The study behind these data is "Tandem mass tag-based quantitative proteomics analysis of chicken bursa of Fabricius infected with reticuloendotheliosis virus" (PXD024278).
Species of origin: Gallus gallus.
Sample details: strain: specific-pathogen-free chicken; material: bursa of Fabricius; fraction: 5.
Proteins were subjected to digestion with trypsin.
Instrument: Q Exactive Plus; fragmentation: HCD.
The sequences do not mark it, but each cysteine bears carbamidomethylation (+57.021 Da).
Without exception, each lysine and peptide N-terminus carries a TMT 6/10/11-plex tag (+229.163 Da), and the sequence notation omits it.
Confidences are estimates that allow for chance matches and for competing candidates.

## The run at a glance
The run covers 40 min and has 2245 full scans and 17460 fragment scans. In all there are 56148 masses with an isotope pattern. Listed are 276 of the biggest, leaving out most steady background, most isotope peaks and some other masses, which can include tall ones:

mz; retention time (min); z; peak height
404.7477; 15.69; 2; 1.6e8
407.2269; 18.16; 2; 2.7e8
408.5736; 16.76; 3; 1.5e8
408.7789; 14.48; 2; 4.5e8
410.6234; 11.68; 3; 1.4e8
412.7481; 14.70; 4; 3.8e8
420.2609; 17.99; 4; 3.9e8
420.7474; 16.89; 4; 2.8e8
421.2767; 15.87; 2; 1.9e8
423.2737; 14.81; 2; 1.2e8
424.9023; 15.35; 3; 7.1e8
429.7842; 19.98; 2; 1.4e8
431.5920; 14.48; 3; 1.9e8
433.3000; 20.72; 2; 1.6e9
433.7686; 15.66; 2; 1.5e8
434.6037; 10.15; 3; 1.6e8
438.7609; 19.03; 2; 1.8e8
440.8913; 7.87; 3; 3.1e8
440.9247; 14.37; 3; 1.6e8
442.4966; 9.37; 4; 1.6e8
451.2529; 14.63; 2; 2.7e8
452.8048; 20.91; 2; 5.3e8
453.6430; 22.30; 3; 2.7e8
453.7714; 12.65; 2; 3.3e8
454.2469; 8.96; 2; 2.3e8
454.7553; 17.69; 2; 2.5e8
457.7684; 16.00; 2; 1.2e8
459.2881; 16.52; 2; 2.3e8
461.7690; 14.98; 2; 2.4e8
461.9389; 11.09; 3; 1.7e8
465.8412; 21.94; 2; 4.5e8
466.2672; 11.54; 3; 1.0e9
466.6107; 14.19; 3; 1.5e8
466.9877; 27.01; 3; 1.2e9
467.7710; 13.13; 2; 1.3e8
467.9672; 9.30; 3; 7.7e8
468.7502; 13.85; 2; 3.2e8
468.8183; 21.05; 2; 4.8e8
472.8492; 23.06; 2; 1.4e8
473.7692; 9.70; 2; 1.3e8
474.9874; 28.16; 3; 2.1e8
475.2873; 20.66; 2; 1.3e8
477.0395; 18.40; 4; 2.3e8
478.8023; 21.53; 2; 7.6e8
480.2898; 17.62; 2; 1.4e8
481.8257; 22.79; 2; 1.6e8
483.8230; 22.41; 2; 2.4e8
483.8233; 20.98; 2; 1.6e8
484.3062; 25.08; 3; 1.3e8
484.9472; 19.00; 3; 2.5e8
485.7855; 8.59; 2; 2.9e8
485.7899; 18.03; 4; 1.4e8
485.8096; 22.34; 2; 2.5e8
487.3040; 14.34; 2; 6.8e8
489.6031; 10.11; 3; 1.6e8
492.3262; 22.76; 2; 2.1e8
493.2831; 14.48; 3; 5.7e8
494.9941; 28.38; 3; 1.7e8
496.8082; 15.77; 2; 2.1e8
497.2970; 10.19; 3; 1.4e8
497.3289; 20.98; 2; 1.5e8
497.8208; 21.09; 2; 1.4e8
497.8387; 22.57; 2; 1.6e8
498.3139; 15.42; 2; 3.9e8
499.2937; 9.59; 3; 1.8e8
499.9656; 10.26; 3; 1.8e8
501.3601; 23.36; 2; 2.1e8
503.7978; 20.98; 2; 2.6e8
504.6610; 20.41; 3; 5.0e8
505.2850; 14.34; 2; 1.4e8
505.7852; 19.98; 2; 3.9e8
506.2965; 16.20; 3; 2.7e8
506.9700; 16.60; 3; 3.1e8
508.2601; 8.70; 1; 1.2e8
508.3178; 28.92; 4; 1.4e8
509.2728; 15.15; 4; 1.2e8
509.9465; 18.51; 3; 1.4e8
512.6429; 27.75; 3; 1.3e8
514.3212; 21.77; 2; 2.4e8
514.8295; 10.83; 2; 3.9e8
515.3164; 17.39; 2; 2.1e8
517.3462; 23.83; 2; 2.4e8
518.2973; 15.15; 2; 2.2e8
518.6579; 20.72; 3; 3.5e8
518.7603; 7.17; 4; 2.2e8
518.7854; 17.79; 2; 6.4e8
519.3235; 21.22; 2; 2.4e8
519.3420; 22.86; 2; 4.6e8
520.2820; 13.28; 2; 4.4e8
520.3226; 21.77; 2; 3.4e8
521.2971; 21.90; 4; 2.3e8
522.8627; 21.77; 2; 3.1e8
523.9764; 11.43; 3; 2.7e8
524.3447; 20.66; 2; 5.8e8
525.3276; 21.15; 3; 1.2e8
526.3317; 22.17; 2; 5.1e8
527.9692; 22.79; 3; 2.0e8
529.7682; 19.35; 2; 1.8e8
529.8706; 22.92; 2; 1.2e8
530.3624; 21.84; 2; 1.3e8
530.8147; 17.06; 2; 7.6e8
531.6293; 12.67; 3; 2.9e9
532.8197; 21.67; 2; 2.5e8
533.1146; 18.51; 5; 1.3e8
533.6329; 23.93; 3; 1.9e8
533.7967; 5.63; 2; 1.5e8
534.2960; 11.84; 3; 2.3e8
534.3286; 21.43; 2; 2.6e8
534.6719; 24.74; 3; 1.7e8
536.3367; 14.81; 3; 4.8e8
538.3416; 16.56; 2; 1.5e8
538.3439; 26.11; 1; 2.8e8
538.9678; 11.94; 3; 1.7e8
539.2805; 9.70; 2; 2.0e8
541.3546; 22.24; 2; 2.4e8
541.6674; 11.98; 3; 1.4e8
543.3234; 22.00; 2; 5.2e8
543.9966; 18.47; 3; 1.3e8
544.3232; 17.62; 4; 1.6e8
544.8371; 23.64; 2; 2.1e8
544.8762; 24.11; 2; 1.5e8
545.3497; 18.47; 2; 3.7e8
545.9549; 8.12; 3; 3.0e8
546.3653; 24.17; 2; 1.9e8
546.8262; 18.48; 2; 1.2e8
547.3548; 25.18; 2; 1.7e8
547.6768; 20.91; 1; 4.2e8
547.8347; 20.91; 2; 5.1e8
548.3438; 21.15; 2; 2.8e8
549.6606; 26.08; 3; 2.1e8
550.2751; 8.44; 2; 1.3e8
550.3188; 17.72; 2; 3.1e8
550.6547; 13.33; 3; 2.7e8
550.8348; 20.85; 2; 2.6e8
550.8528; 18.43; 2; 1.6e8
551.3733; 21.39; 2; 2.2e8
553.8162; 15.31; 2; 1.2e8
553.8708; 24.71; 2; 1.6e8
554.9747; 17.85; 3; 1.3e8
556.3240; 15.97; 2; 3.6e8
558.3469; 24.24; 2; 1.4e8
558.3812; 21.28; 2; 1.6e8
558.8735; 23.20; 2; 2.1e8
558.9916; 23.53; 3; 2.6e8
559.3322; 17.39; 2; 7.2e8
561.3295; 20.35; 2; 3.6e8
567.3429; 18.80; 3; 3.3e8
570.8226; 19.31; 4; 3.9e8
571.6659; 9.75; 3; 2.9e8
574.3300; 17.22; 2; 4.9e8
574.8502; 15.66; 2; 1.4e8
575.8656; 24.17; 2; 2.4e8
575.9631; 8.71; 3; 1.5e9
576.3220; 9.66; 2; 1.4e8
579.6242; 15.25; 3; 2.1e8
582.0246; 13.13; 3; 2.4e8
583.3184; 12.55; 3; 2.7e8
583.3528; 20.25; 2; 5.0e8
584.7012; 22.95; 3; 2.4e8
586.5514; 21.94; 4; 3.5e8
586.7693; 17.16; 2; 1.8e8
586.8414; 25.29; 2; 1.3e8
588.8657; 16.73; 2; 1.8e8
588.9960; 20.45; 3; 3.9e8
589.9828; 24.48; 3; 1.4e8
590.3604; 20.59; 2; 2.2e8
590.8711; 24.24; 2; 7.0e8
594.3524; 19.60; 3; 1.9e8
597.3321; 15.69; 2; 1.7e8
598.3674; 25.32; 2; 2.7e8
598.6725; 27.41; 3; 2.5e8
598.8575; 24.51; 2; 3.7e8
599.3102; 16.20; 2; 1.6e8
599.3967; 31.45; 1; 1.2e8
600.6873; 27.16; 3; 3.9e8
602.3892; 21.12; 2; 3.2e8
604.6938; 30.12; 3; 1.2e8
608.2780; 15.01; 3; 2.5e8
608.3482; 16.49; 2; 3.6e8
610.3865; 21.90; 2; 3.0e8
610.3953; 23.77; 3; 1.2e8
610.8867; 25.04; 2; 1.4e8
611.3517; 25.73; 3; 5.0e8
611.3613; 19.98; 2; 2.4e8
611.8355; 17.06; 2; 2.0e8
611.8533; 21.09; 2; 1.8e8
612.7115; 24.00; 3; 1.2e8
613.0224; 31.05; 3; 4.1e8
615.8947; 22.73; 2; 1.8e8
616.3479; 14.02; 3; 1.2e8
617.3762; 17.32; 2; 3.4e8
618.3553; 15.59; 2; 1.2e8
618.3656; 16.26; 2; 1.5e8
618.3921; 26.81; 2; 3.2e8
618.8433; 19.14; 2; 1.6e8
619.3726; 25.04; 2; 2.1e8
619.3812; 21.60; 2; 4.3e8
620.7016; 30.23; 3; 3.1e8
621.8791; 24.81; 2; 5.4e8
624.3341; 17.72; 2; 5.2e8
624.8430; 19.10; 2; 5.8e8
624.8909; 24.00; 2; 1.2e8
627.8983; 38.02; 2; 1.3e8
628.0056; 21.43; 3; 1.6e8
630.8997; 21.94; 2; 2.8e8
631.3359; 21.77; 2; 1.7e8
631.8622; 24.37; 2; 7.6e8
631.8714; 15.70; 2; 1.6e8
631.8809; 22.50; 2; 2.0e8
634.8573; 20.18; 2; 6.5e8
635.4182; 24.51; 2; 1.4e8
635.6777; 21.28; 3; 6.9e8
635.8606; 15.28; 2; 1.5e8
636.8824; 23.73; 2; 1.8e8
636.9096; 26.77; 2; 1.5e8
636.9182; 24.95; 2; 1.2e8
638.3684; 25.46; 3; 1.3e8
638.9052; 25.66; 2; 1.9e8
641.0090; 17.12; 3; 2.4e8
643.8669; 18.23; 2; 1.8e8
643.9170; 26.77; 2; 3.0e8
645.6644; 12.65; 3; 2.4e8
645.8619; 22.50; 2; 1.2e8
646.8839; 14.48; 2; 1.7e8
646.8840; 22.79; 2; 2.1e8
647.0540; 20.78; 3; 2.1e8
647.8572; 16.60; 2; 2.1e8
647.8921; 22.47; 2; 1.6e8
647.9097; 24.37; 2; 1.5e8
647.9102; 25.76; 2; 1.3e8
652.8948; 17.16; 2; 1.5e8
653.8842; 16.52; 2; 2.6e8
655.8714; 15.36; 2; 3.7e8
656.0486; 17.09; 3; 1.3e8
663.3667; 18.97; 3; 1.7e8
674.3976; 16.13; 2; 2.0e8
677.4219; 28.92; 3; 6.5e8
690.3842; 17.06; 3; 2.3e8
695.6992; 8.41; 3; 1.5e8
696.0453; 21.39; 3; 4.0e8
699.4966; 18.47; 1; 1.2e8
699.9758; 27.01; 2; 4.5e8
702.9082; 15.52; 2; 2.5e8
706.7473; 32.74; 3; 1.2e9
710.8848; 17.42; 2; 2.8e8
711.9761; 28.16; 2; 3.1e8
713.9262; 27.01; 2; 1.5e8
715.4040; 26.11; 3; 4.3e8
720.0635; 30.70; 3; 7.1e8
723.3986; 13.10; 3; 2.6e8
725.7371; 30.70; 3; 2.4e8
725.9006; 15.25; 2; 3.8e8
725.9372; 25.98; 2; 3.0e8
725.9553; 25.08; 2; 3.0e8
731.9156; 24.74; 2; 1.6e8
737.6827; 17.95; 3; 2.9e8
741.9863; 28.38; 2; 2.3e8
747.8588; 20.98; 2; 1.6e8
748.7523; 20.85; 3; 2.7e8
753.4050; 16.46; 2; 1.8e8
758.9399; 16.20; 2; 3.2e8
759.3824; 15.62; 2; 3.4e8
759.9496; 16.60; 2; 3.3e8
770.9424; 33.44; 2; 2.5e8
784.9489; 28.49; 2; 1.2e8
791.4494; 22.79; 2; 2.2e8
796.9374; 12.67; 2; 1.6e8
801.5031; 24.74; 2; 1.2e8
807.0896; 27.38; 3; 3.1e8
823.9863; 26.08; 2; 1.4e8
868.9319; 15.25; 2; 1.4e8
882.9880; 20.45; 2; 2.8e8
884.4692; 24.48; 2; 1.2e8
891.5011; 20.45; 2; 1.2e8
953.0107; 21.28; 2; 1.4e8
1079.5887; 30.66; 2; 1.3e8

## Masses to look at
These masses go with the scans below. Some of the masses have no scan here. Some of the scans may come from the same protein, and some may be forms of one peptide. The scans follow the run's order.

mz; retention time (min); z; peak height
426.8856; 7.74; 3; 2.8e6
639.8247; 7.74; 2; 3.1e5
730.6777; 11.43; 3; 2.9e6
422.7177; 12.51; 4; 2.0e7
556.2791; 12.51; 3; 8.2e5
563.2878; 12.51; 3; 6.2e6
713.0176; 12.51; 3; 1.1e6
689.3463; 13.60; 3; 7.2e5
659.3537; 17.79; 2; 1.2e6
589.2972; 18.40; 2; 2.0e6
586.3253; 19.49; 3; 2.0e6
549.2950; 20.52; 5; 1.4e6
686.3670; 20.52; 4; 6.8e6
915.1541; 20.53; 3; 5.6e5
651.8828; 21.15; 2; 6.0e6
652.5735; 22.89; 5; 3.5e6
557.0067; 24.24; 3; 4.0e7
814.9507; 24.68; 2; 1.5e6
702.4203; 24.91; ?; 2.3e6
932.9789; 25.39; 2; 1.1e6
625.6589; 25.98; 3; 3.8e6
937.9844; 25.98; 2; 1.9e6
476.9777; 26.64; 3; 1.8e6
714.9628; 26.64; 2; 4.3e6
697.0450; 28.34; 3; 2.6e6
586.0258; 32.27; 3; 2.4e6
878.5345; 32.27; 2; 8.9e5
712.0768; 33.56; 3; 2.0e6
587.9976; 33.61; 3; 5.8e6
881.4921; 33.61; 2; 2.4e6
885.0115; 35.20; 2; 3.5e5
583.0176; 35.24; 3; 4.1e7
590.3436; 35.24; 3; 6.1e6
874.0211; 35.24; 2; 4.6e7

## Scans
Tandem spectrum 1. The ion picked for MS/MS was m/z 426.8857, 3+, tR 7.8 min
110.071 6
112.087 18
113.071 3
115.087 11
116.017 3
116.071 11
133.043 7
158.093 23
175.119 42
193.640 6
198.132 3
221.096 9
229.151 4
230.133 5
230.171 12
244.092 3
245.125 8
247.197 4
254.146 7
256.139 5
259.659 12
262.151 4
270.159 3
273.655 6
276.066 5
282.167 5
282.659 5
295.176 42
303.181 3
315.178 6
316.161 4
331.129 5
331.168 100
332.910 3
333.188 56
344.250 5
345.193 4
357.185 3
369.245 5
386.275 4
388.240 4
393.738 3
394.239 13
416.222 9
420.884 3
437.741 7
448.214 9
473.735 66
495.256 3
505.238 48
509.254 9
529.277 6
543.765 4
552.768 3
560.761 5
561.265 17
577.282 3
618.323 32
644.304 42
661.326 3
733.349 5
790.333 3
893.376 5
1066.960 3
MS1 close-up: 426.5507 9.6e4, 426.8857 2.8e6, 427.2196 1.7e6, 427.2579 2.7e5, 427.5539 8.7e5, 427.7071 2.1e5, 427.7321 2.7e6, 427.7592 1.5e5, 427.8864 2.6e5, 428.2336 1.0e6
First choice: RCDIGDASR (prob. 99%)
From: Terminal uridylyl transferase 4 (ZCCHC11, A0A8V1A0M0)
Annotated peaks: 331.168 b3++; 473.735 b6++; 333.188 y3; 505.238 y5; 175.119 y1; 644.304 b3-NH3; 618.323 y6; 158.093 y1-NH3; 112.087 imm. R-NH3; 230.171 tag ion; 509.254 b7++; 416.222 b5++; 448.214 y4; 245.125 y2-NH3; 133.043 imm. C(cam); 273.655 b2++; 529.277 b2-NH3; 315.178 y3-H2O; 193.640 b1++; 733.349 y7; 893.376 y8; 276.066 int. CD; 316.161 y3-NH3; 543.765 b8-H2O++; 386.275 b1; 262.151 y2; 552.768 b8++; 244.092 int. GDA; 661.326 b3; 420.884 precursor-H2O+++

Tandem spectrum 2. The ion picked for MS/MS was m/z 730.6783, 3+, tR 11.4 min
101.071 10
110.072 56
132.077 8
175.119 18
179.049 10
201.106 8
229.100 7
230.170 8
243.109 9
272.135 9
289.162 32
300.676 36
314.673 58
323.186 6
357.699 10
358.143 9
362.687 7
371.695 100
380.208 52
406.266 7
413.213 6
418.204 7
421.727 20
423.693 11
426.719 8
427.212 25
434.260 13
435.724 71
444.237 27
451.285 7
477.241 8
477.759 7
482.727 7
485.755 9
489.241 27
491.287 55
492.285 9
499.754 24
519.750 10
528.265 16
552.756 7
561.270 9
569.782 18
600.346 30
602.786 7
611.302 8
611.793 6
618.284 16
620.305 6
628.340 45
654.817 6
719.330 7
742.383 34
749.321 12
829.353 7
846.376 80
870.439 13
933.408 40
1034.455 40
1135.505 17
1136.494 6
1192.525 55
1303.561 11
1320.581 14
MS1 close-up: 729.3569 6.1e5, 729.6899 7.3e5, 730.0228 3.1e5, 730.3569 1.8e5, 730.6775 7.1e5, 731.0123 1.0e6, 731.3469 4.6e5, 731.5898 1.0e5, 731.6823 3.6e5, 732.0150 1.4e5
First choice: GFGHNQQGTTSPMEAENR (prob. 99%)
From: RNA binding motif protein 6 (RBM6, A0A1D5PAD2)
Annotated peaks: 371.695 b5++; 846.376 y7; 435.724 b6++; 314.673 b4++; 110.072 imm. H; 1192.525 y11; 628.340 b4; 1034.455 y9; 933.408 y8; 742.383 b5; 289.162 y2; 600.346 a4; 489.241 y4; 427.212 b6-NH3++; 499.754 b7++; 569.782 b9-H2O++; 175.119 y1; 1135.505 y10; 618.284 y5; 528.265 b8++; 1320.581 y12; 870.439 b6; 434.260 b2; 749.321 y6; 423.693 y7++; 1303.561 y12-NH3; 101.071 imm. Q; 519.750 b8-NH3++; 243.109 int. NQ; 358.143 int. PME; 272.135 y2-NH3; 426.719 b6-H2O++; 230.170 tag ion; 201.106 int. PM-CO; 406.266 a2; 829.353 y7-NH3; 229.100 int. PM; 418.204 y3; 362.687 b5-H2O++; 620.305 b10-H2O++

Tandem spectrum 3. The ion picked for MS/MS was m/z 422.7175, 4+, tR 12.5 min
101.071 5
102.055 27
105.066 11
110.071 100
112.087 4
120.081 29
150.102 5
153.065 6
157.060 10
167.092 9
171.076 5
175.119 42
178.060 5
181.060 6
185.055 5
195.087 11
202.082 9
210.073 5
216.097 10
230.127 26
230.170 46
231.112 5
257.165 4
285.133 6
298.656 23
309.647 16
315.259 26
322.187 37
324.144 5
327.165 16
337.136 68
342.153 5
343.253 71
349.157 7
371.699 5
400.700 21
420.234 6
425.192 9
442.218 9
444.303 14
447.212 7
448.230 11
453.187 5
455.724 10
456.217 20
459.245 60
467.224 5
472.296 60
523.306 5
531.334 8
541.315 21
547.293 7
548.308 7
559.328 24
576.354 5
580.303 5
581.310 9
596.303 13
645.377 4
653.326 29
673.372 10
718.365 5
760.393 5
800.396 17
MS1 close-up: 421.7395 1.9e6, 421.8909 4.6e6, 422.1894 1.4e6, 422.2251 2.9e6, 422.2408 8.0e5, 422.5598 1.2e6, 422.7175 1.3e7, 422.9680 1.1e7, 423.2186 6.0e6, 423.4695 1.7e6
First choice: LESNSQFGHHFR (prob. 99%)
From: DNA mismatch repair protein (MSH2, A0A8V0Z2L4)
Annotated peaks: 110.071 imm. H; 343.253 b1; 459.245 y3; 472.296 b2; 230.170 tag ion; 175.119 y1; 322.187 y2; 120.081 imm. F; 653.326 y5; 102.055 imm. E; 315.259 a1; 230.127 y3++; 559.328 b3; 298.656 y4++; 541.315 b3-H2O; 400.700 y6++; 456.217 y7-NH3++; 800.396 y6; 327.165 y5++; 444.303 a2; 596.303 y4; 195.087 int. GH; 673.372 b4; 216.097 int. SQ; 202.082 int. SN; 167.092 int. GH-CO; 442.218 y3-NH3; 531.334 a3; 285.133 int. HF; 342.153 int. FGH; 101.071 imm. Q; 645.377 a4; 112.087 imm. R-NH3

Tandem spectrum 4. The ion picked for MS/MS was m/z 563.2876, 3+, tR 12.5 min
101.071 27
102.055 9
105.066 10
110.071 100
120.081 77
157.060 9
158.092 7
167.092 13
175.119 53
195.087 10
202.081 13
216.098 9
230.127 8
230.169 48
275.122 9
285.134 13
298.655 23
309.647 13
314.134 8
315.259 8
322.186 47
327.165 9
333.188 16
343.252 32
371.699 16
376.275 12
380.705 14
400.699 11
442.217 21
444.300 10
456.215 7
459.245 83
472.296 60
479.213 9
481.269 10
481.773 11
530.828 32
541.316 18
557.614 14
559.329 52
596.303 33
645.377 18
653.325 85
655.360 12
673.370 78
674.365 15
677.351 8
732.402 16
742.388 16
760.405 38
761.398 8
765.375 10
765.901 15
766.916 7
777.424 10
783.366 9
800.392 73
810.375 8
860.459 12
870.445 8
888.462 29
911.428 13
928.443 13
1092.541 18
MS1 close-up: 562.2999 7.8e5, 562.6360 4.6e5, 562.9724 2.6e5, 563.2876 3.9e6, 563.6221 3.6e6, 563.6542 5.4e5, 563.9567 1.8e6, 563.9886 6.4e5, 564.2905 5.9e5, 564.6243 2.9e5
The same neutral mass as scan 3, at another charge and at about the same time. Shared peaks include that scan's y3, y3++, y4, y4++, y5, y5++, y6 and y6++.
First choice: LESNSQFGHHFR (prob. 99%)
From: DNA mismatch repair protein (MSH2, A0A8V0Z2L4)
Annotated peaks: 110.071 imm. H; 653.325 y5; 459.245 y3; 673.370 b4; 120.081 imm. F; 800.392 y6; 472.296 b2; 175.119 y1; 559.329 b3; 230.169 tag ion; 322.186 y2; 760.405 b5; 596.303 y4; 343.252 b1; 888.462 b6; 101.071 imm. Q; 298.655 y4++; 442.217 y3-NH3; 645.377 a4; 541.316 b3-H2O; 1092.541 b8; 742.388 b5-H2O; 732.402 a5; 557.614 precursor-NH3+++; 167.092 int. GH-CO; 928.443 y7; 911.428 y7-NH3; 285.134 int. HF; 202.081 int. SN; 860.459 a6; 655.360 b4-H2O; 400.699 y6++; 195.087 int. GH; 444.300 a2; 479.213 int. FGHH; 216.098 int. SQ; 327.165 y5++; 783.366 y6-NH3; 102.055 imm. E; 275.122 int. HH; 870.445 b6-H2O; 315.259 a1; 230.127 y3++; 456.215 y7-NH3++; 158.092 y1-NH3

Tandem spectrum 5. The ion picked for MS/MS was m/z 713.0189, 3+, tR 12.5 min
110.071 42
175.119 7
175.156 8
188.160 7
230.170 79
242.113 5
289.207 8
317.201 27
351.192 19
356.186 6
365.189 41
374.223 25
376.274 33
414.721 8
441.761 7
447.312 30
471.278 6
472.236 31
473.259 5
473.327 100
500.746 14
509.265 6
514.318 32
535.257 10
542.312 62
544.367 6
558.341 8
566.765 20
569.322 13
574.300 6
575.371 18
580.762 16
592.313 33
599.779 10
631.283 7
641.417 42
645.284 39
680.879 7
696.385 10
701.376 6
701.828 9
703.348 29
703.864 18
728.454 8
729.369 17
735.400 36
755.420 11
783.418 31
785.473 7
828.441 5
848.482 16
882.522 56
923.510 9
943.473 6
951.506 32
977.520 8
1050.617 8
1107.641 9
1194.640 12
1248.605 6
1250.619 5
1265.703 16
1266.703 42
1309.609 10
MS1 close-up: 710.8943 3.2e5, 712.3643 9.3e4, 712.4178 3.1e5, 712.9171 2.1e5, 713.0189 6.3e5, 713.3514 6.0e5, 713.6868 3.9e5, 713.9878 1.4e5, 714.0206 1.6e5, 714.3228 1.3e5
First choice: SSTSHVDGCELCQAK (prob. 99%)
From: Rubicon like autophagy enhancer (RUBCNL, A0A8V0XK89)
Annotated peaks: 230.170 tag ion; 110.071 imm. H; 365.189 b5++; 645.284 b10++; 735.400 y4; 376.274 y1; 592.313 b4; 472.236 b7++; 447.312 y2; 317.201 b1; 575.371 y3; 729.369 b5; 848.482 y5; 580.762 b9++; 500.746 b8++; 1309.609 y9; 701.828 b11++; 558.341 y3-NH3; 289.207 a1; 414.721 b6++; 977.520 y6; 701.376 a5; 574.300 b4-H2O; 943.473 b7; 356.186 b5-H2O++; 828.441 b6

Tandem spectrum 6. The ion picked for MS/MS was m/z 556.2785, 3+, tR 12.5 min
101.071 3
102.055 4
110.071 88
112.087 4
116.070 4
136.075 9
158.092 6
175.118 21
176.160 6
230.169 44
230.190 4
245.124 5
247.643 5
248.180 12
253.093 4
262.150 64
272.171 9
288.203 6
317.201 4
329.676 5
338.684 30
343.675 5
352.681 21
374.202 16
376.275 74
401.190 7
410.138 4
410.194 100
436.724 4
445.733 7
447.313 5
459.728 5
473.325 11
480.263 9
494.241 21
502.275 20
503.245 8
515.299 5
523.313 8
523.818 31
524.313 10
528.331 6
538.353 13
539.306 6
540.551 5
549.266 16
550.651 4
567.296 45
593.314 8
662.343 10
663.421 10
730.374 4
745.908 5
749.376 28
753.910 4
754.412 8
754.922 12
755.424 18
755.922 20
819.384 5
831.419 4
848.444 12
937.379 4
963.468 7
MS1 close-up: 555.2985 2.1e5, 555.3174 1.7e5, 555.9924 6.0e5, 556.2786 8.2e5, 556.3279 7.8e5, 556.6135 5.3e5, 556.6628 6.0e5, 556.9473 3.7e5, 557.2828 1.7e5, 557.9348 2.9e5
First choice: SYSHDVSLTADSR (prob. 99%)
From: Cadherin domain-containing protein (A0A8V0Y963)
Annotated peaks: 410.194 b5++; 110.071 imm. H; 262.150 y2; 567.296 b3; 230.169 tag ion; 749.376 y7; 175.118 y1; 494.241 b7-H2O++; 352.681 b4++; 549.266 y5; 848.444 y8; 662.343 y6; 136.075 imm. Y; 480.263 b2; 503.245 b7++; 401.190 b5-H2O++; 963.468 y9; 539.306 a3; 158.092 y1-NH3; 245.124 y2-NH3; 343.675 b4-H2O++; 819.384 b5; 459.728 b6++; 317.201 b1; 253.093 int. HD; 831.419 y8-NH3; 112.087 imm. R-NH3

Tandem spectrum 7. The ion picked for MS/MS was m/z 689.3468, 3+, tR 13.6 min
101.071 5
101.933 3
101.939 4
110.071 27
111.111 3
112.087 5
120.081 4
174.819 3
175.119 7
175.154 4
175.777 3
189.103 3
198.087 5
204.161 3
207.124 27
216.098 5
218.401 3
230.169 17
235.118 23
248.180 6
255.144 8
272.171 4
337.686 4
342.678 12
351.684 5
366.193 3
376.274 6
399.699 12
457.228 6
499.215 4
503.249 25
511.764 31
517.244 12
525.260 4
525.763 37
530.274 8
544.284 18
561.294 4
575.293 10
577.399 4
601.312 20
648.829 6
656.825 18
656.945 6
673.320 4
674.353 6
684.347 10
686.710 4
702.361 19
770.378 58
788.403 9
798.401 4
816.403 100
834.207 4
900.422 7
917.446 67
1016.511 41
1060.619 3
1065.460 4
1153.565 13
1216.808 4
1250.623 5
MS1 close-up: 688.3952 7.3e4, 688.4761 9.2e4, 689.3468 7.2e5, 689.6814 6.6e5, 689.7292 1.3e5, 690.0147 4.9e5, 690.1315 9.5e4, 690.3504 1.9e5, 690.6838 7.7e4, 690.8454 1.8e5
First choice: GEGGATNPHVFPEGSQPR (prob. 99%)
From: ubiquitinyl hydrolase 1 (OTUB1, A0A8V0X5G9)
Annotated peaks: 816.403 b7; 917.446 y8; 770.378 y7; 1016.511 y9; 525.763 b9++; 110.071 imm. H; 207.124 int. PH-CO; 235.118 int. PH; 601.312 b5; 702.361 b6; 544.284 y5; 230.169 tag ion; 1153.565 y10; 517.244 b9-NH3++; 575.293 b10++; 684.347 b6-H2O; 788.403 a7; 530.274 b4; 255.144 y2-NH3; 175.119 y1; 900.422 y8-NH3; 648.829 b11++; 216.098 int. TN; 198.087 int. TN-H2O; 1250.623 y11; 101.071 imm. Q; 112.087 imm. R-NH3; 272.171 y2; 120.081 imm. F; 673.320 y6; 499.215 int. PEGSQ; 798.401 b7-H2O

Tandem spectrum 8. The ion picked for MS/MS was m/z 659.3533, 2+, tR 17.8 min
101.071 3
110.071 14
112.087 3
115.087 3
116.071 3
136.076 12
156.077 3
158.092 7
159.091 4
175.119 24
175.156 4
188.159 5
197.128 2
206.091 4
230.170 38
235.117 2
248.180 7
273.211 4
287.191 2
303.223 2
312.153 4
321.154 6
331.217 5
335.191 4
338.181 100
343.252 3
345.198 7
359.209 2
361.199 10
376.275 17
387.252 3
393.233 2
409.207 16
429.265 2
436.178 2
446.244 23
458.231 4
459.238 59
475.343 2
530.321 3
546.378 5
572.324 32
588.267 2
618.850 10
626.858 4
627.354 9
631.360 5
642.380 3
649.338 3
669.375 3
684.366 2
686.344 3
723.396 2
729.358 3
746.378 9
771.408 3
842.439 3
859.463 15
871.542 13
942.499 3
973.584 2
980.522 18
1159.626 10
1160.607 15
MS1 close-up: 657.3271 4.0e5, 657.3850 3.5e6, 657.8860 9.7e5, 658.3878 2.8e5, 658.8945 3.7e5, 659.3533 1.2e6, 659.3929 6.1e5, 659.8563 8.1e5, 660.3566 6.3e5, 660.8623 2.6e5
First choice: GGDIPPVDYR (prob. 99%)
From: RNA binding motif protein 6 (RBM6, A0A1D5PAD2)
Annotated peaks: 338.181 y2; 459.238 b3; 230.170 tag ion; 572.324 b4; 175.119 y1; 980.522 b8; 409.207 int. PPVD; 859.463 y7; 136.076 imm. Y; 746.378 y6; 158.092 y1-NH3; 321.154 y2-NH3; 312.153 int. PVD; 842.439 y7-NH3; 729.358 y6-NH3; 112.087 imm. R-NH3; 649.338 y5; 669.375 b5; 436.178 y3-NH3; 287.191 b1; 197.128 int. PV

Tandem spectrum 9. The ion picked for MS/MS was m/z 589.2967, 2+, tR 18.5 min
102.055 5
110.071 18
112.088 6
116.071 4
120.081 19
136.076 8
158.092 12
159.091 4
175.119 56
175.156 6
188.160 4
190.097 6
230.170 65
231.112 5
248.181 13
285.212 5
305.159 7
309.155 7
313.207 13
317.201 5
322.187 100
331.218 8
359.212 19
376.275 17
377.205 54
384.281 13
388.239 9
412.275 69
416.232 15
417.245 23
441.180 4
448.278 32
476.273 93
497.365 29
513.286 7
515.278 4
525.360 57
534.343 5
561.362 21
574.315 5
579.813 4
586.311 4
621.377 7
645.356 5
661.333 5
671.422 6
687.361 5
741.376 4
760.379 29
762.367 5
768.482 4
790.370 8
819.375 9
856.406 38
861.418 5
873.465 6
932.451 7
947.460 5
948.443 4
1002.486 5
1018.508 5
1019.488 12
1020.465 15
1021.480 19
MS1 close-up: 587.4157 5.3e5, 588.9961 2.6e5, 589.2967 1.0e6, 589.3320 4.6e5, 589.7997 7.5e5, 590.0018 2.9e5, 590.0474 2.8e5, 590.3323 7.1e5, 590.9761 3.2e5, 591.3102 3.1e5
First choice: EGPPMDFR (prob. 85%)
From: RNA binding motif protein 6 (RBM6, A0A1D5PAD2)
Annotated peaks: 322.187 y2; 230.170 tag ion; 175.119 y1; 856.406 b6; 359.212 b1; 120.081 imm. F; 416.232 b2; 158.092 y1-NH3; 388.239 a2; 819.375 y7; 331.218 a1; 513.286 b3; 305.159 y2-NH3; 112.088 imm. R-NH3; 102.055 imm. E; 741.376 b5; 441.180 int. PPMD

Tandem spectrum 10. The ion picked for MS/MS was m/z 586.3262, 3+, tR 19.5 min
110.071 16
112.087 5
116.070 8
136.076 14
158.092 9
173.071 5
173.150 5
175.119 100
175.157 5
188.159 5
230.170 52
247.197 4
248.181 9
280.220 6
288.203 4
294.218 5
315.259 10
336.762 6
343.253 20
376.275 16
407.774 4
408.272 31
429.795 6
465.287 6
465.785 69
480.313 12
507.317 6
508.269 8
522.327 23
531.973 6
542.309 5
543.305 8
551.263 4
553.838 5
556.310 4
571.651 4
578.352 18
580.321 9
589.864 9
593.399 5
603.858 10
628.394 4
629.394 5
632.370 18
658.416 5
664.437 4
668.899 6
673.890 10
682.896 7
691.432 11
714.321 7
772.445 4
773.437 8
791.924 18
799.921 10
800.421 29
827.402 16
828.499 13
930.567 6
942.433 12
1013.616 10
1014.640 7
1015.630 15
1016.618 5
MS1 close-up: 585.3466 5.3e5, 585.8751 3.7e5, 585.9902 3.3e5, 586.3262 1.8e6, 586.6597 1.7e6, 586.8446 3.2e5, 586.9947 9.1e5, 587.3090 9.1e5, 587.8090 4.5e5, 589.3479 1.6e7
First choice: KLDDLYGTW(diox)R (prob. 90%)
From: Ribosomal protein L4 (RPL4, A0A8V0Z4U8)
Annotated peaks: 175.119 y1; 465.785 b4++; 230.170 tag ion; 408.272 b3++; 522.327 b5++; 791.924 b9++; 632.370 b7++; 827.402 y6; 136.076 imm. Y; 942.433 y7; 673.890 b8-H2O++; 603.858 b6++; 158.092 y1-NH3; 580.321 precursor-H2O+++; 682.896 b8++; 714.321 y5; 930.567 b4; 294.218 b1++; 112.087 imm. R-NH3; 551.263 y4

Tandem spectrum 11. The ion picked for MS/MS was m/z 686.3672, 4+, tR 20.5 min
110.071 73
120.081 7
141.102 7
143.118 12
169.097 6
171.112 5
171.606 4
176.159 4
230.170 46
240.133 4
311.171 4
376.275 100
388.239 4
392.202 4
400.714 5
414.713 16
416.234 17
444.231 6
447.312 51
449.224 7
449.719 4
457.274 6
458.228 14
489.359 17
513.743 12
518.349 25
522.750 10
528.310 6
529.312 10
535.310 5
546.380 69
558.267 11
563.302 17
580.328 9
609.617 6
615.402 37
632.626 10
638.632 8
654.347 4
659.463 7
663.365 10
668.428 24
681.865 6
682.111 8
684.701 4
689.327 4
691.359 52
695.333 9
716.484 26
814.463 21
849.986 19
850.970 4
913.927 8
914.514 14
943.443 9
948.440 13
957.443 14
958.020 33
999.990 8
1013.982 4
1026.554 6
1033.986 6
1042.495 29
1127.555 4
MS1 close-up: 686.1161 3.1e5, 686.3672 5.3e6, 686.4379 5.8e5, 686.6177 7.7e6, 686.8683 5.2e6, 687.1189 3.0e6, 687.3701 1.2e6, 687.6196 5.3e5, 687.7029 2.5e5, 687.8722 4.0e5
First choice: GEFQHSEAPAREEESLGLGLK (prob. 99%)
From: RNA binding motif protein 6 (RBM6, A0A1D5PAD2)
Annotated peaks: 376.275 y1; 110.071 imm. H; 546.380 y3; 691.359 b4; 230.170 tag ion; 958.020 y16++; 1042.495 b17++; 716.484 y5; 814.463 y13++; 849.986 y14++; 489.359 y2; 416.234 b2; 563.302 b3; 414.713 b5++; 458.228 b6++; 957.443 b15++; 948.440 b15-H2O++; 513.743 b7-H2O++; 143.118 int. LG-CO; 558.267 b8++; 663.365 a4; 522.750 b7++; 695.333 b17+++; 682.111 precursor-NH3++++; 638.632 b15+++; 913.927 b14++; 449.224 b6-H2O++; 120.081 imm. F; 659.463 y4; 141.102 int. AP-CO; 169.097 int. AP; 681.865 precursor-H2O++++; 609.617 b14+++; 1026.554 y17++; 1033.986 b17-NH3++; 535.310 a3; 171.112 int. LG; 240.133 int. APA; 1013.982 b16++; 1127.555 b19++; 449.719 b6-NH3++; 684.701 y17+++; 388.239 a2

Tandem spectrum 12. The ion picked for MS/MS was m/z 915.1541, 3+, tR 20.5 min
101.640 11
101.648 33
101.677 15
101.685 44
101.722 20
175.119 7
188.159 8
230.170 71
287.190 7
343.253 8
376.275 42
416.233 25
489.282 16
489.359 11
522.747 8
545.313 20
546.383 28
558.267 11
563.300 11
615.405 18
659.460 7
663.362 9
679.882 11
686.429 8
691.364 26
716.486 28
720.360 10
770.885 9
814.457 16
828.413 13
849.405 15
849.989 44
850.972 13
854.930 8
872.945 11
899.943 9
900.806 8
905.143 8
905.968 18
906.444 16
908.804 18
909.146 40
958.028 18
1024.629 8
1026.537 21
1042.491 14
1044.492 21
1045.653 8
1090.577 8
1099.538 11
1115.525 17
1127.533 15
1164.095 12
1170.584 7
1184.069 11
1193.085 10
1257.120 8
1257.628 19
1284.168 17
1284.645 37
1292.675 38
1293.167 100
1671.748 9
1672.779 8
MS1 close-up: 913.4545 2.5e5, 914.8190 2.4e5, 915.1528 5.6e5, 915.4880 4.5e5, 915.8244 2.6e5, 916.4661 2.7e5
First choice: GEFQHSEAPAREEESLGLGLK picked at isotope +1 (prob. 99%)
From: RNA binding motif protein 6 (RBM6, A0A1D5PAD2)
Annotated peaks: 230.170 tag ion; 849.989 y14++; 376.275 y1; 909.146 precursor-NH3+++; 546.383 y3; 716.486 y5; 691.364 b4; 416.233 b2; 1044.492 b7; 1026.537 y17++; 908.804 precursor-H2O+++; 958.028 y16++; 1115.525 b8; 814.457 y13++; 1127.533 b19++; 849.405 b13++; 1042.491 b17++; 828.413 b5; 1164.095 y19++; 489.359 y2; 563.300 b3; 558.267 b8++; 1184.069 b20++; 720.360 b11++; 663.362 a4; 1045.653 y8; 522.747 b7++; 1090.577 y18++; 287.190 b1; 659.460 y4

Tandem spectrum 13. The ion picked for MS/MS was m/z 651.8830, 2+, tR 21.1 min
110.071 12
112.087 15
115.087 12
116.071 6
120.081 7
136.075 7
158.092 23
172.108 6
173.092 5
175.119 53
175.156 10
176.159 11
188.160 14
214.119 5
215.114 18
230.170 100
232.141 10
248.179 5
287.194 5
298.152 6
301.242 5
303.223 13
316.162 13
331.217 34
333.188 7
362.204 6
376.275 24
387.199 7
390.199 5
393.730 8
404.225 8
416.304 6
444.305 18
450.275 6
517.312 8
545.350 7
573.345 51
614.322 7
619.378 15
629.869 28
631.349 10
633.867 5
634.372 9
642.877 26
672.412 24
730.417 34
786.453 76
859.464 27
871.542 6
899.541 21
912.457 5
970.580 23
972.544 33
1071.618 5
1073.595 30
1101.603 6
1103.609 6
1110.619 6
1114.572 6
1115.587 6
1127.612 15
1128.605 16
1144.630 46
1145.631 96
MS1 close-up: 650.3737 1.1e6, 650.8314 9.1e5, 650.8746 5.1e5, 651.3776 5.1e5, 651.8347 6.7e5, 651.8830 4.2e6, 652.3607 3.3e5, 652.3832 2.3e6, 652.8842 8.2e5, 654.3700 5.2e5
First choice: TLEVNLATGR (prob. 99%)
From: RNA binding motif protein 6 (RBM6, A0A1D5PAD2)
Annotated peaks: 230.170 tag ion; 786.453 b5; 175.119 y1; 573.345 b3; 730.417 y7; 331.217 b1; 972.544 y9; 859.464 y8; 642.877 precursor-H2O++; 672.412 b4; 158.092 y1-NH3; 970.580 b7; 899.541 b6; 444.305 b2; 215.114 y2-NH3; 112.087 imm. R-NH3; 303.223 a1; 316.162 y3-NH3; 631.349 y6; 232.141 y2; 404.225 y4; 517.312 y5; 614.322 y6-NH3; 545.350 a3; 333.188 y3; 387.199 y4-NH3; 416.304 a2; 1110.619 b9-H2O; 871.542 a6; 214.119 int. VN; 1071.618 b8; 173.092 int. AT

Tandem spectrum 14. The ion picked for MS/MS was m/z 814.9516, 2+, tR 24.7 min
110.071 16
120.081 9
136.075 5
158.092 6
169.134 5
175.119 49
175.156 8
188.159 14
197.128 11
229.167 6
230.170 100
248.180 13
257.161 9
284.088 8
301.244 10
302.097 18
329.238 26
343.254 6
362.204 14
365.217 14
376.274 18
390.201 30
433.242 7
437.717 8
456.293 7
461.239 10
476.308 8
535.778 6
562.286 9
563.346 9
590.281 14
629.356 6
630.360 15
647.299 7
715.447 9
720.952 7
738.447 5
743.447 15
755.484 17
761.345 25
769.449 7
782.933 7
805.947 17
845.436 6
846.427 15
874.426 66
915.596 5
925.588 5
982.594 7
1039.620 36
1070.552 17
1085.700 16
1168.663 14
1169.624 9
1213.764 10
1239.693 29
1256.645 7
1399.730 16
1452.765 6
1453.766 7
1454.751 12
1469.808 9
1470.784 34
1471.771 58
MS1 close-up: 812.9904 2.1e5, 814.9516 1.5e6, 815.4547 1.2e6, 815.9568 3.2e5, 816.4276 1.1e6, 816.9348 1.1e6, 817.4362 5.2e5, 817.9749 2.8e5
First choice: CAEGGGLPVVSVVR (prob. 99%)
From: Exosome complex component CSL4 (EXOSC1, A0A8V0ZFF0)
Annotated peaks: 230.170 tag ion; 874.426 b7; 175.119 y1; 1039.620 y11; 390.201 b1; 1239.693 y13; 761.345 b6; 805.947 precursor-H2O++; 1070.552 b9; 755.484 y7; 1168.663 y12; 590.281 b3; 362.204 a1; 197.128 int. PV; 461.239 b2; 257.161 y2-NH3; 1169.624 b10; 562.286 a3; 647.299 b4; 1256.645 b11; 433.242 a2; 982.594 y10; 158.092 y1-NH3; 925.588 y9; 738.447 y7-NH3; 169.134 int. PV-CO

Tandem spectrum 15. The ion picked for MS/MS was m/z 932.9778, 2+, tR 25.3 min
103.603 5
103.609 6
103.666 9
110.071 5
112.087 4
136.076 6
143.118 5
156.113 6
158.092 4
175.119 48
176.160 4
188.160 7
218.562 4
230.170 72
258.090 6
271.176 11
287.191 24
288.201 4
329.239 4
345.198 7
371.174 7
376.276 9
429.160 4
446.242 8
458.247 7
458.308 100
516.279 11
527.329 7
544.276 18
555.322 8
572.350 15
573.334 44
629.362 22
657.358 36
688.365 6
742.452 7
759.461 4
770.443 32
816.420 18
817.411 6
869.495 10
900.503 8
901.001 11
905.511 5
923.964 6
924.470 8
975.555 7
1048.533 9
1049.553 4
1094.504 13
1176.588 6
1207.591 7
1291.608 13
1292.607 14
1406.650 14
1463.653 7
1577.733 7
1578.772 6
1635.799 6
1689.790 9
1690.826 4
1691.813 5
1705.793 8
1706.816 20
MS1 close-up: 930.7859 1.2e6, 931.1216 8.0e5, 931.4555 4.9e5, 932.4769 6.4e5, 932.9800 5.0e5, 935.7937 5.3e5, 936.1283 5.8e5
First choice: GPCIIYNEDN(deam)GIIR picked at isotope +1 (prob. 80%) / GPCIIYN(deam)EDNGIIR picked at isotope +1 (prob. 10%)
From: Ribosomal protein L4 (RPL4, A0A8V0Z4U8)
Annotated peaks (best match): 458.308 y4; 230.170 tag ion; 175.119 y1; 573.334 y5; 657.358 b4; 770.443 b5; 287.191 b1; 629.362 a4; 544.276 b3; 1406.650 b10; 1292.607 b9 13C; 1094.504 y9; 1291.608 b9; 271.176 y2-NH3; 516.279 a3; 924.470 precursor-NH3++ 13C; 1207.591 y10; 1577.733 y13; 371.174 int. PCI; 1463.653 b11; 136.076 imm. Y; 1176.588 b8; 923.964 precursor-NH3++; 688.365 y6; 258.090 int. PC; 817.411 y7; 112.087 imm. R-NH3; 158.092 y1-NH3; 288.201 y2

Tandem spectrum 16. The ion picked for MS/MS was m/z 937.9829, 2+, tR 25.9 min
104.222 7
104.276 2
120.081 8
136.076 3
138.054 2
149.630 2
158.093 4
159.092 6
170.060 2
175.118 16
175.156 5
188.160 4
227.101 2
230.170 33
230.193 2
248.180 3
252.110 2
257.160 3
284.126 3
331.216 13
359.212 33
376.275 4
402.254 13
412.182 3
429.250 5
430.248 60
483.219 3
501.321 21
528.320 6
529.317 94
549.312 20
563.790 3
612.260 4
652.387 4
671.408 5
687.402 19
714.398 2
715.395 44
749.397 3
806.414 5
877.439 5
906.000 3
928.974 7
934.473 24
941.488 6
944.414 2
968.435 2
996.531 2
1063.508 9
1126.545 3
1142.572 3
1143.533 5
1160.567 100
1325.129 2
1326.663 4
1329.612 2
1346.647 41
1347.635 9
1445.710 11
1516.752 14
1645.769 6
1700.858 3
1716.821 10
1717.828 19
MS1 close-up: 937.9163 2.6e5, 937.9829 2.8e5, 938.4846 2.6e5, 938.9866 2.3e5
First choice: EAVWPEGAGAEAGFVR (prob. 99%)
From: DNA mismatch repair protein (MSH2, A0A8V0Z2L4)
Annotated peaks: 1160.567 y12; 529.317 b3; 430.248 b2; 715.395 b4; 1346.647 y13; 359.212 b1; 230.170 tag ion; 934.473 y10; 501.321 a3; 549.312 y5; 687.402 a4; 175.118 y1; 1516.752 y15; 402.254 a2; 331.216 a1; 1445.710 y14; 1063.508 y11; 120.081 imm. F; 928.974 precursor-H2O++; 941.488 b6; 159.092 imm. W; 1143.533 y12-NH3; 806.414 y8; 1326.663 b11; 158.093 y1-NH3; 1700.858 b15; 749.397 y7; 412.182 int. PEGAG; 257.160 y2-NH3; 284.126 int. PEG; 483.219 int. PEGAGA; 1329.612 y13-NH3; 227.101 int. PE

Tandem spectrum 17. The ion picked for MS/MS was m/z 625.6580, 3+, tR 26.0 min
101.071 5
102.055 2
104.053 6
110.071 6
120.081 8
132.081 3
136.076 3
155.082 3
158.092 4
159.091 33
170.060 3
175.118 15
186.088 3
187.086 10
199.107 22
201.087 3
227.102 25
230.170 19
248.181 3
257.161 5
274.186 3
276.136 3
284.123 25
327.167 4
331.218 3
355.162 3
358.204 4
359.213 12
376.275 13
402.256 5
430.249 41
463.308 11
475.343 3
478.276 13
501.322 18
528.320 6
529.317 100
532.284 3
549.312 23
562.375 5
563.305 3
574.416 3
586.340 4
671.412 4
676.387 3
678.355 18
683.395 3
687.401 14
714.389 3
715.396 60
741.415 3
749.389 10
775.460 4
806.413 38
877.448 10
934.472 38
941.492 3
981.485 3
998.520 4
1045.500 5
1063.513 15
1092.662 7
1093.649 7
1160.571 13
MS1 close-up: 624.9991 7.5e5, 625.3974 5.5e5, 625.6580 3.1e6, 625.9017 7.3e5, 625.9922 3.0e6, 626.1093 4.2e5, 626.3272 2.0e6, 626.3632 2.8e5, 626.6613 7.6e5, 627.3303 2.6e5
Same neutral mass as scan 16, in a different charge state and at about the same time. Recurring here: that scan's b6, y1, y5, y7, y8, y10, y11 and y12.
First choice: EAVWPEGAGAEAGFVR (prob. 99%)
From: DNA mismatch repair protein (MSH2, A0A8V0Z2L4)
Annotated peaks: 529.317 b3; 715.396 b4; 430.249 b2; 934.472 y10; 806.413 y8; 159.091 imm. W; 227.102 int. PE; 284.123 int. PEG; 549.312 y5; 199.107 int. PE-CO; 230.170 tag ion; 501.322 a3; 678.355 y6; 175.118 y1; 1063.513 y11; 687.401 a4; 1160.571 y12; 478.276 y4; 359.213 b1; 877.448 y9; 749.389 y7; 120.081 imm. F; 1045.500 y11-H2O; 402.256 a2; 257.161 y2-NH3; 158.092 y1-NH3; 998.520 b7; 941.492 b6; 186.088 int. GAG; 331.218 a1; 355.162 int. PEGA; 274.186 y2; 201.087 int. AE; 276.136 int. AGF; 532.284 y5-NH3; 102.055 imm. E

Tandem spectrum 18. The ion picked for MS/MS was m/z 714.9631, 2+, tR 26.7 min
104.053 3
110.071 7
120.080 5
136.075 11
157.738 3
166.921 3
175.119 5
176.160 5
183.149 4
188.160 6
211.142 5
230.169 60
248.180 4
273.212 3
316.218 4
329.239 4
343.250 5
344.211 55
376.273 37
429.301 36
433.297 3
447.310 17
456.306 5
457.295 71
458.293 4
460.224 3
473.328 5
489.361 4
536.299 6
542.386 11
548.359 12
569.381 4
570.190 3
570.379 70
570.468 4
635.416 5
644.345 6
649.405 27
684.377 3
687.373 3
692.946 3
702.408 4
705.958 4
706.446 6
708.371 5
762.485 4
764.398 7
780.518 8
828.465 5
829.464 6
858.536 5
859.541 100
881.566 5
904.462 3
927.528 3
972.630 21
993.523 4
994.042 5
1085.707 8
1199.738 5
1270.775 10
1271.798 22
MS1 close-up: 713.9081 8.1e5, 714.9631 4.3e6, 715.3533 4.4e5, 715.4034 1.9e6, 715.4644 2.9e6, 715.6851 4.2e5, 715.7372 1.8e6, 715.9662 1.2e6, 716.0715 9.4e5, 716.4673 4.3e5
First choice: NILPITTAK (prob. 99%)
From: Terminal uridylyl transferase 4 (ZCCHC11, A0A8V1A0M0)
Annotated peaks: 859.541 y6; 457.295 b2; 570.379 b3; 230.169 tag ion; 344.211 b1; 376.273 y1; 429.301 a2; 649.405 y4; 972.630 y7; 447.310 y2; 548.359 y3; 542.386 a3; 780.518 b5; 1085.707 y8; 706.446 precursor-NH3++; 881.566 b6; 211.142 int. LP; 316.218 a1; 762.485 y5; 183.149 int. LP-CO; 705.958 precursor-H2O++

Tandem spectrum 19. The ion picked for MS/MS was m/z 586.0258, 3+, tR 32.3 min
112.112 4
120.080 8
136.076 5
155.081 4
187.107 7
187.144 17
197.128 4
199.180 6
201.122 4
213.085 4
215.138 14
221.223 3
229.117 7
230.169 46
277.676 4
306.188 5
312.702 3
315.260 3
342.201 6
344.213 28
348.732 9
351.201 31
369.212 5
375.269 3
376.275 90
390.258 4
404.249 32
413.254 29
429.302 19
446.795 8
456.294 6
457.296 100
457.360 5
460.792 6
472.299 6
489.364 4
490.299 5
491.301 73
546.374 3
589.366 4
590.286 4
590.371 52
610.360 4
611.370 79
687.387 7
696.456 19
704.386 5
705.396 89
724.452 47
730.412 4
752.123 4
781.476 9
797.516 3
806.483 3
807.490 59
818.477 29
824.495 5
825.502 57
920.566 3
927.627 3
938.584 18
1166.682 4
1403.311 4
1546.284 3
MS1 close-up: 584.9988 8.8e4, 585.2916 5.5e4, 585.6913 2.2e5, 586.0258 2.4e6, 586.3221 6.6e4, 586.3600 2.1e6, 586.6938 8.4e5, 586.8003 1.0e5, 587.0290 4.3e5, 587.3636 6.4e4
First choice: NIPGITLLDVN(deam)K (prob. 99%)
From: Ribosomal protein L4 (RPL4, A0A8V0Z4U8)
Annotated peaks: 457.296 b2; 376.275 y1; 705.396 y4; 611.370 b4; 491.301 y2; 807.490 b6-H2O; 825.502 b6; 590.371 y3; 724.452 b5; 230.169 tag ion; 818.477 y5; 344.213 b1; 429.302 a2; 696.456 a5; 938.584 b7; 187.144 int. IT-CO; 215.138 int. IT; 687.387 y4-H2O; 229.117 int. LD; 342.201 int. LLD; 369.212 int. PGIT; 155.081 int. PG; 197.128 int. IT-H2O; 201.122 int. LD-CO; 920.566 b7-H2O

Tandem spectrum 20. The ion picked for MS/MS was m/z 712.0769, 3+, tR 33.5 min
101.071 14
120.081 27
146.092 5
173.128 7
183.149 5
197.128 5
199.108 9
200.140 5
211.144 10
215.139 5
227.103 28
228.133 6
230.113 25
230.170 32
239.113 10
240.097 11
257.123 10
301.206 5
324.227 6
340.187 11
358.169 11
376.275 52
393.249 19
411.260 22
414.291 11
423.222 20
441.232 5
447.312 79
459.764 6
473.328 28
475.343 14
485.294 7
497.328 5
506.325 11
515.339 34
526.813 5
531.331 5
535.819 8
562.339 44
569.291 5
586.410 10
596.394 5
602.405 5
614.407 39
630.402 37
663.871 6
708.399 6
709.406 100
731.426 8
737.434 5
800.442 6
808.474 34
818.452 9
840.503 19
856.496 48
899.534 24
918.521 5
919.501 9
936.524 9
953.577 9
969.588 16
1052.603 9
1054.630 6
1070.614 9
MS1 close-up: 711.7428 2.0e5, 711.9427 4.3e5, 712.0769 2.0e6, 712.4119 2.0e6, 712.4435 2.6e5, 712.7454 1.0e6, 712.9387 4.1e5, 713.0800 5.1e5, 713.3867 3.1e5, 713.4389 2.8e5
First choice: no confident match

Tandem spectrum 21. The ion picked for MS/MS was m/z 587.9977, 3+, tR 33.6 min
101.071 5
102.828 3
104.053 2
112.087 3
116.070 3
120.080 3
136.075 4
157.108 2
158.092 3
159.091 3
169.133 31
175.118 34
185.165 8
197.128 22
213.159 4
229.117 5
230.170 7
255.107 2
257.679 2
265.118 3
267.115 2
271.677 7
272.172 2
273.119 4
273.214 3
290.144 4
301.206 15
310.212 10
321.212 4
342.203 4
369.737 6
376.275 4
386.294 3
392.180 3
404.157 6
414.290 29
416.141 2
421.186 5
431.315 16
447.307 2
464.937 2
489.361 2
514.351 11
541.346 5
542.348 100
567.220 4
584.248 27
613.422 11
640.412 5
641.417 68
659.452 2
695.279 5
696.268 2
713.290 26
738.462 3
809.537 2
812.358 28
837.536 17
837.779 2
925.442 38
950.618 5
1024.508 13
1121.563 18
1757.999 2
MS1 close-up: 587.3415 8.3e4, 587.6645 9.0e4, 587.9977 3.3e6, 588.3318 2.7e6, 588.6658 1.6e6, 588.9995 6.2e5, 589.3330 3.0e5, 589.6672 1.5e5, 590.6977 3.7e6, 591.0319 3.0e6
First choice: ALQVPVLVEYMDR (prob. 99%)
From: ubiquitinyl hydrolase 1 (OTUB1, A0A8V0X5G9)
Annotated peaks: 542.348 b3; 641.417 b4; 925.442 y7; 175.118 y1; 169.133 int. VP-CO; 414.290 b2; 812.358 y6; 584.248 y4; 713.290 y5; 197.128 int. VP; 1121.563 y9; 837.536 b6; 301.206 b1; 1024.508 y8; 613.422 a4; 514.351 a3; 310.212 int. PVL; 185.165 int. VL-CO; 230.170 tag ion; 404.157 y3-NH3; 421.186 y3; 950.618 b7; 101.071 imm. Q; 695.279 y5-H2O; 229.117 int. VE; 273.119 y2-NH3; 213.159 int. VL; 567.220 y4-NH3; 136.075 imm. Y; 290.144 y2; 342.203 int. LVE; 738.462 b5; 158.092 y1-NH3; 386.294 a2; 392.180 int. VEY; 273.214 a1; 112.087 imm. R-NH3; 809.537 a6; 696.268 y5-NH3; 104.053 imm. M; 157.108 y1-H2O

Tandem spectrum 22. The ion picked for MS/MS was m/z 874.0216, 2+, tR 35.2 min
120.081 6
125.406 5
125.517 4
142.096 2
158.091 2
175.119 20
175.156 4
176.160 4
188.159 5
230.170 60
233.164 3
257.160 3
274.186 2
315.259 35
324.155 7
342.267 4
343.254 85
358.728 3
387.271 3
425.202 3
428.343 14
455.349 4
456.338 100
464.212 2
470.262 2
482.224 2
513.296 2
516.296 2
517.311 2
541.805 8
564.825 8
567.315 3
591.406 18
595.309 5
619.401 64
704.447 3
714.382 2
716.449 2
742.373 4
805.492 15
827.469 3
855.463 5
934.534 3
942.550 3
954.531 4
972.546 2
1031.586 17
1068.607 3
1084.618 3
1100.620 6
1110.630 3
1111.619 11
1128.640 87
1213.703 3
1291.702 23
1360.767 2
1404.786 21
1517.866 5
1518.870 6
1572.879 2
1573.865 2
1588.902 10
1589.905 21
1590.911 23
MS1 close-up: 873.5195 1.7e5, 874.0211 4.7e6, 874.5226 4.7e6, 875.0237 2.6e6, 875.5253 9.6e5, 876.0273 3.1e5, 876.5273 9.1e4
First choice: LLYPPETGLFLVR (prob. 99%)
From: Tyrosine-protein kinase CSK (CSK, P41239)
Annotated peaks: 456.338 b2; 1128.640 y10; 343.254 b1; 619.401 b3; 230.170 tag ion; 315.259 a1; 1291.702 y11; 1404.786 y12; 175.119 y1; 591.406 a3; 1031.586 y9; 805.492 y7; 428.343 a2; 1111.619 y10-NH3; 564.825 y10++; 324.155 int. PPE; 1100.620 b8; 120.081 imm. F; 595.309 int. PPETGL; 942.550 b6; 425.202 int. PPET; 257.160 y2-NH3; 704.447 y6; 1110.630 y10-H2O; 1213.703 b9; 934.534 y8; 387.271 y3; 716.449 b4; 1360.767 b10; 274.186 y2; 158.091 y1-NH3; 482.224 int. PPETG; 517.311 y4-NH3; 516.296 y9++

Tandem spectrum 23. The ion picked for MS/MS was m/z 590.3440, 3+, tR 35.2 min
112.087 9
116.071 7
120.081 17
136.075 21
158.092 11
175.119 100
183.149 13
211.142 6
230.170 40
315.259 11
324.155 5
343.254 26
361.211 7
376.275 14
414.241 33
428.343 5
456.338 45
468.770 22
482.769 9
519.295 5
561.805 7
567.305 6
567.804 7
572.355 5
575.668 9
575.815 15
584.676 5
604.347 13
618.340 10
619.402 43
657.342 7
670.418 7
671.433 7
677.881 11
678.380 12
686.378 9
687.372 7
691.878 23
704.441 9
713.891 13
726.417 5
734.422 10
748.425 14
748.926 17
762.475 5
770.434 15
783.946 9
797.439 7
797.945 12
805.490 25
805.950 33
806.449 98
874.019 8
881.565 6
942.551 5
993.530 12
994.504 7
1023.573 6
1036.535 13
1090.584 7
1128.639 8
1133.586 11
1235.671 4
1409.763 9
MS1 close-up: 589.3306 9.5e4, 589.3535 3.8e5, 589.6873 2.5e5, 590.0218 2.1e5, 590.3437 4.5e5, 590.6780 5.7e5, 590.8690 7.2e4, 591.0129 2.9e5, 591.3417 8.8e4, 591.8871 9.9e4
Against scan 22, the neutral mass is about 21.98 Da heavier. Recurring here: that scan's b1, b2, b3, y1, y6 and y7. Moved by the same mass, divided by the ion's charge: that scan's b9 to 1235.671, y10++ to 575.815.
First choice: LLYPPETGLFLVR and a sodium ion in place of a proton (+21.982 Da), position not fixed by the fragments (prob. 90%)
From: Tyrosine-protein kinase CSK (CSK, P41239)
Annotated peaks: 175.119 y1; 456.338 b2; 619.402 b3; 230.170 tag ion; 343.254 b1; 805.490 y7; 136.075 imm. Y; 120.081 imm. F; 575.815 y10++; 713.891 y12++; 1036.535 y9-NH3; 1133.586 y10-NH3; 315.259 a1; 158.092 y1-NH3; 112.087 imm. R-NH3; 704.441 y6; 657.342 y11++; 567.804 y10-NH3++ 13C; 567.305 y10-NH3++; 428.343 a2; 584.676 precursor-NH3+++; 1235.671 b9

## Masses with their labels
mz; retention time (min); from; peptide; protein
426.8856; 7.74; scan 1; RCDIGDASR; ZCCHC11
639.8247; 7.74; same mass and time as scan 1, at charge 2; RCDIGDASR; ZCCHC11
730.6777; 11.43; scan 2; GFGHNQQGTTSPMEAENR; RBM6
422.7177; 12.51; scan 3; LESNSQFGHHFR; MSH2
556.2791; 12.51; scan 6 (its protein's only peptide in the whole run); SYSHDVSLTADSR; Cadherin domain-containing protein (A0A8V0Y963) (rests on one peptide)
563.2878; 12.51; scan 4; LESNSQFGHHFR; MSH2
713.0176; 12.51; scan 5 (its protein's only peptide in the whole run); SSTSHVDGCELCQAK; RUBCNL (rests on one peptide)
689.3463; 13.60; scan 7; GEGGATNPHVFPEGSQPR; OTUB1
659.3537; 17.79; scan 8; GGDIPPVDYR; RBM6
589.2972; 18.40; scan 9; EGPPMDFR; RBM6
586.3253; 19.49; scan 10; KLDDLYGTW(diox)R; RPL4
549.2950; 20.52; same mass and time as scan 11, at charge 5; GEFQHSEAPAREEESLGLGLK; RBM6
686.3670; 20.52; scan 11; GEFQHSEAPAREEESLGLGLK; RBM6
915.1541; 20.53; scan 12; GEFQHSEAPAREEESLGLGLK picked at isotope +1; RBM6
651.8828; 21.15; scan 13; TLEVNLATGR; RBM6
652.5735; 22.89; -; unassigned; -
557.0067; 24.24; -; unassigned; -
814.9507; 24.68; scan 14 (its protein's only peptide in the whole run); CAEGGGLPVVSVVR; EXOSC1 (rests on one peptide)
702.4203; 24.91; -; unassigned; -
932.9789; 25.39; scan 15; GPCIIYNEDN(deam)GIIR picked at isotope +1 (uncertain); RPL4
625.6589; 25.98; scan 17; EAVWPEGAGAEAGFVR; MSH2
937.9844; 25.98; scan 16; EAVWPEGAGAEAGFVR; MSH2
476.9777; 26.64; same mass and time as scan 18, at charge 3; NILPITTAK; ZCCHC11
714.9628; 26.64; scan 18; NILPITTAK; ZCCHC11
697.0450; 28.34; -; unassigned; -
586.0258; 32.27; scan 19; NIPGITLLDVN(deam)K; RPL4
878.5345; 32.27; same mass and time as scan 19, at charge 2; NIPGITLLDVN(deam)K; RPL4
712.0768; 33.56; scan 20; unassigned; -
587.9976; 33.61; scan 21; ALQVPVLVEYMDR; OTUB1
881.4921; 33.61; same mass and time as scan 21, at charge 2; ALQVPVLVEYMDR; OTUB1
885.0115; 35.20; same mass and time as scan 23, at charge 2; LLYPPETGLFLVR plus a sodium ion in place of a proton (+21.982 Da), site not determined; CSK
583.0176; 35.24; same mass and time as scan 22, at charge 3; LLYPPETGLFLVR; CSK
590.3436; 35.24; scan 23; LLYPPETGLFLVR, carrying a sodium ion in place of a proton (+21.982 Da) at an undetermined site; CSK
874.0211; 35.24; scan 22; LLYPPETGLFLVR; CSK

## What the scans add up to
- Scans 1 and 18: 2 peptides of Terminal uridylyl transferase 4 (ZCCHC11, A0A8V1A0M0). These scans cover residues 1010-1018 and 1072-1080 of its 1637 residues.
- Scans 2, 8, 9, 11, 12 and 13: 5 peptides of RNA binding motif protein 6 (RBM6, A0A1D5PAD2). These scans cover residues 140-157, 333-353, 769-778 and 1126-1143 of its 1180 residues.
- Scans 3, 4, 16 and 17: 2 peptides of DNA mismatch repair protein (MSH2, A0A8V0Z2L4). These scans cover residues 14-29 and 508-519 of its 928 residues.
- Scans 7 and 21: 2 peptides of ubiquitinyl hydrolase 1 (OTUB1, A0A8V0X5G9). These scans cover residues 297-327 of its 342 residues.
- Scans 10, 15 and 19: 3 peptides of Ribosomal protein L4 (RPL4, A0A8V0Z4U8). These scans cover residues 207-220, 224-235 and 260-269 of its 422 residues.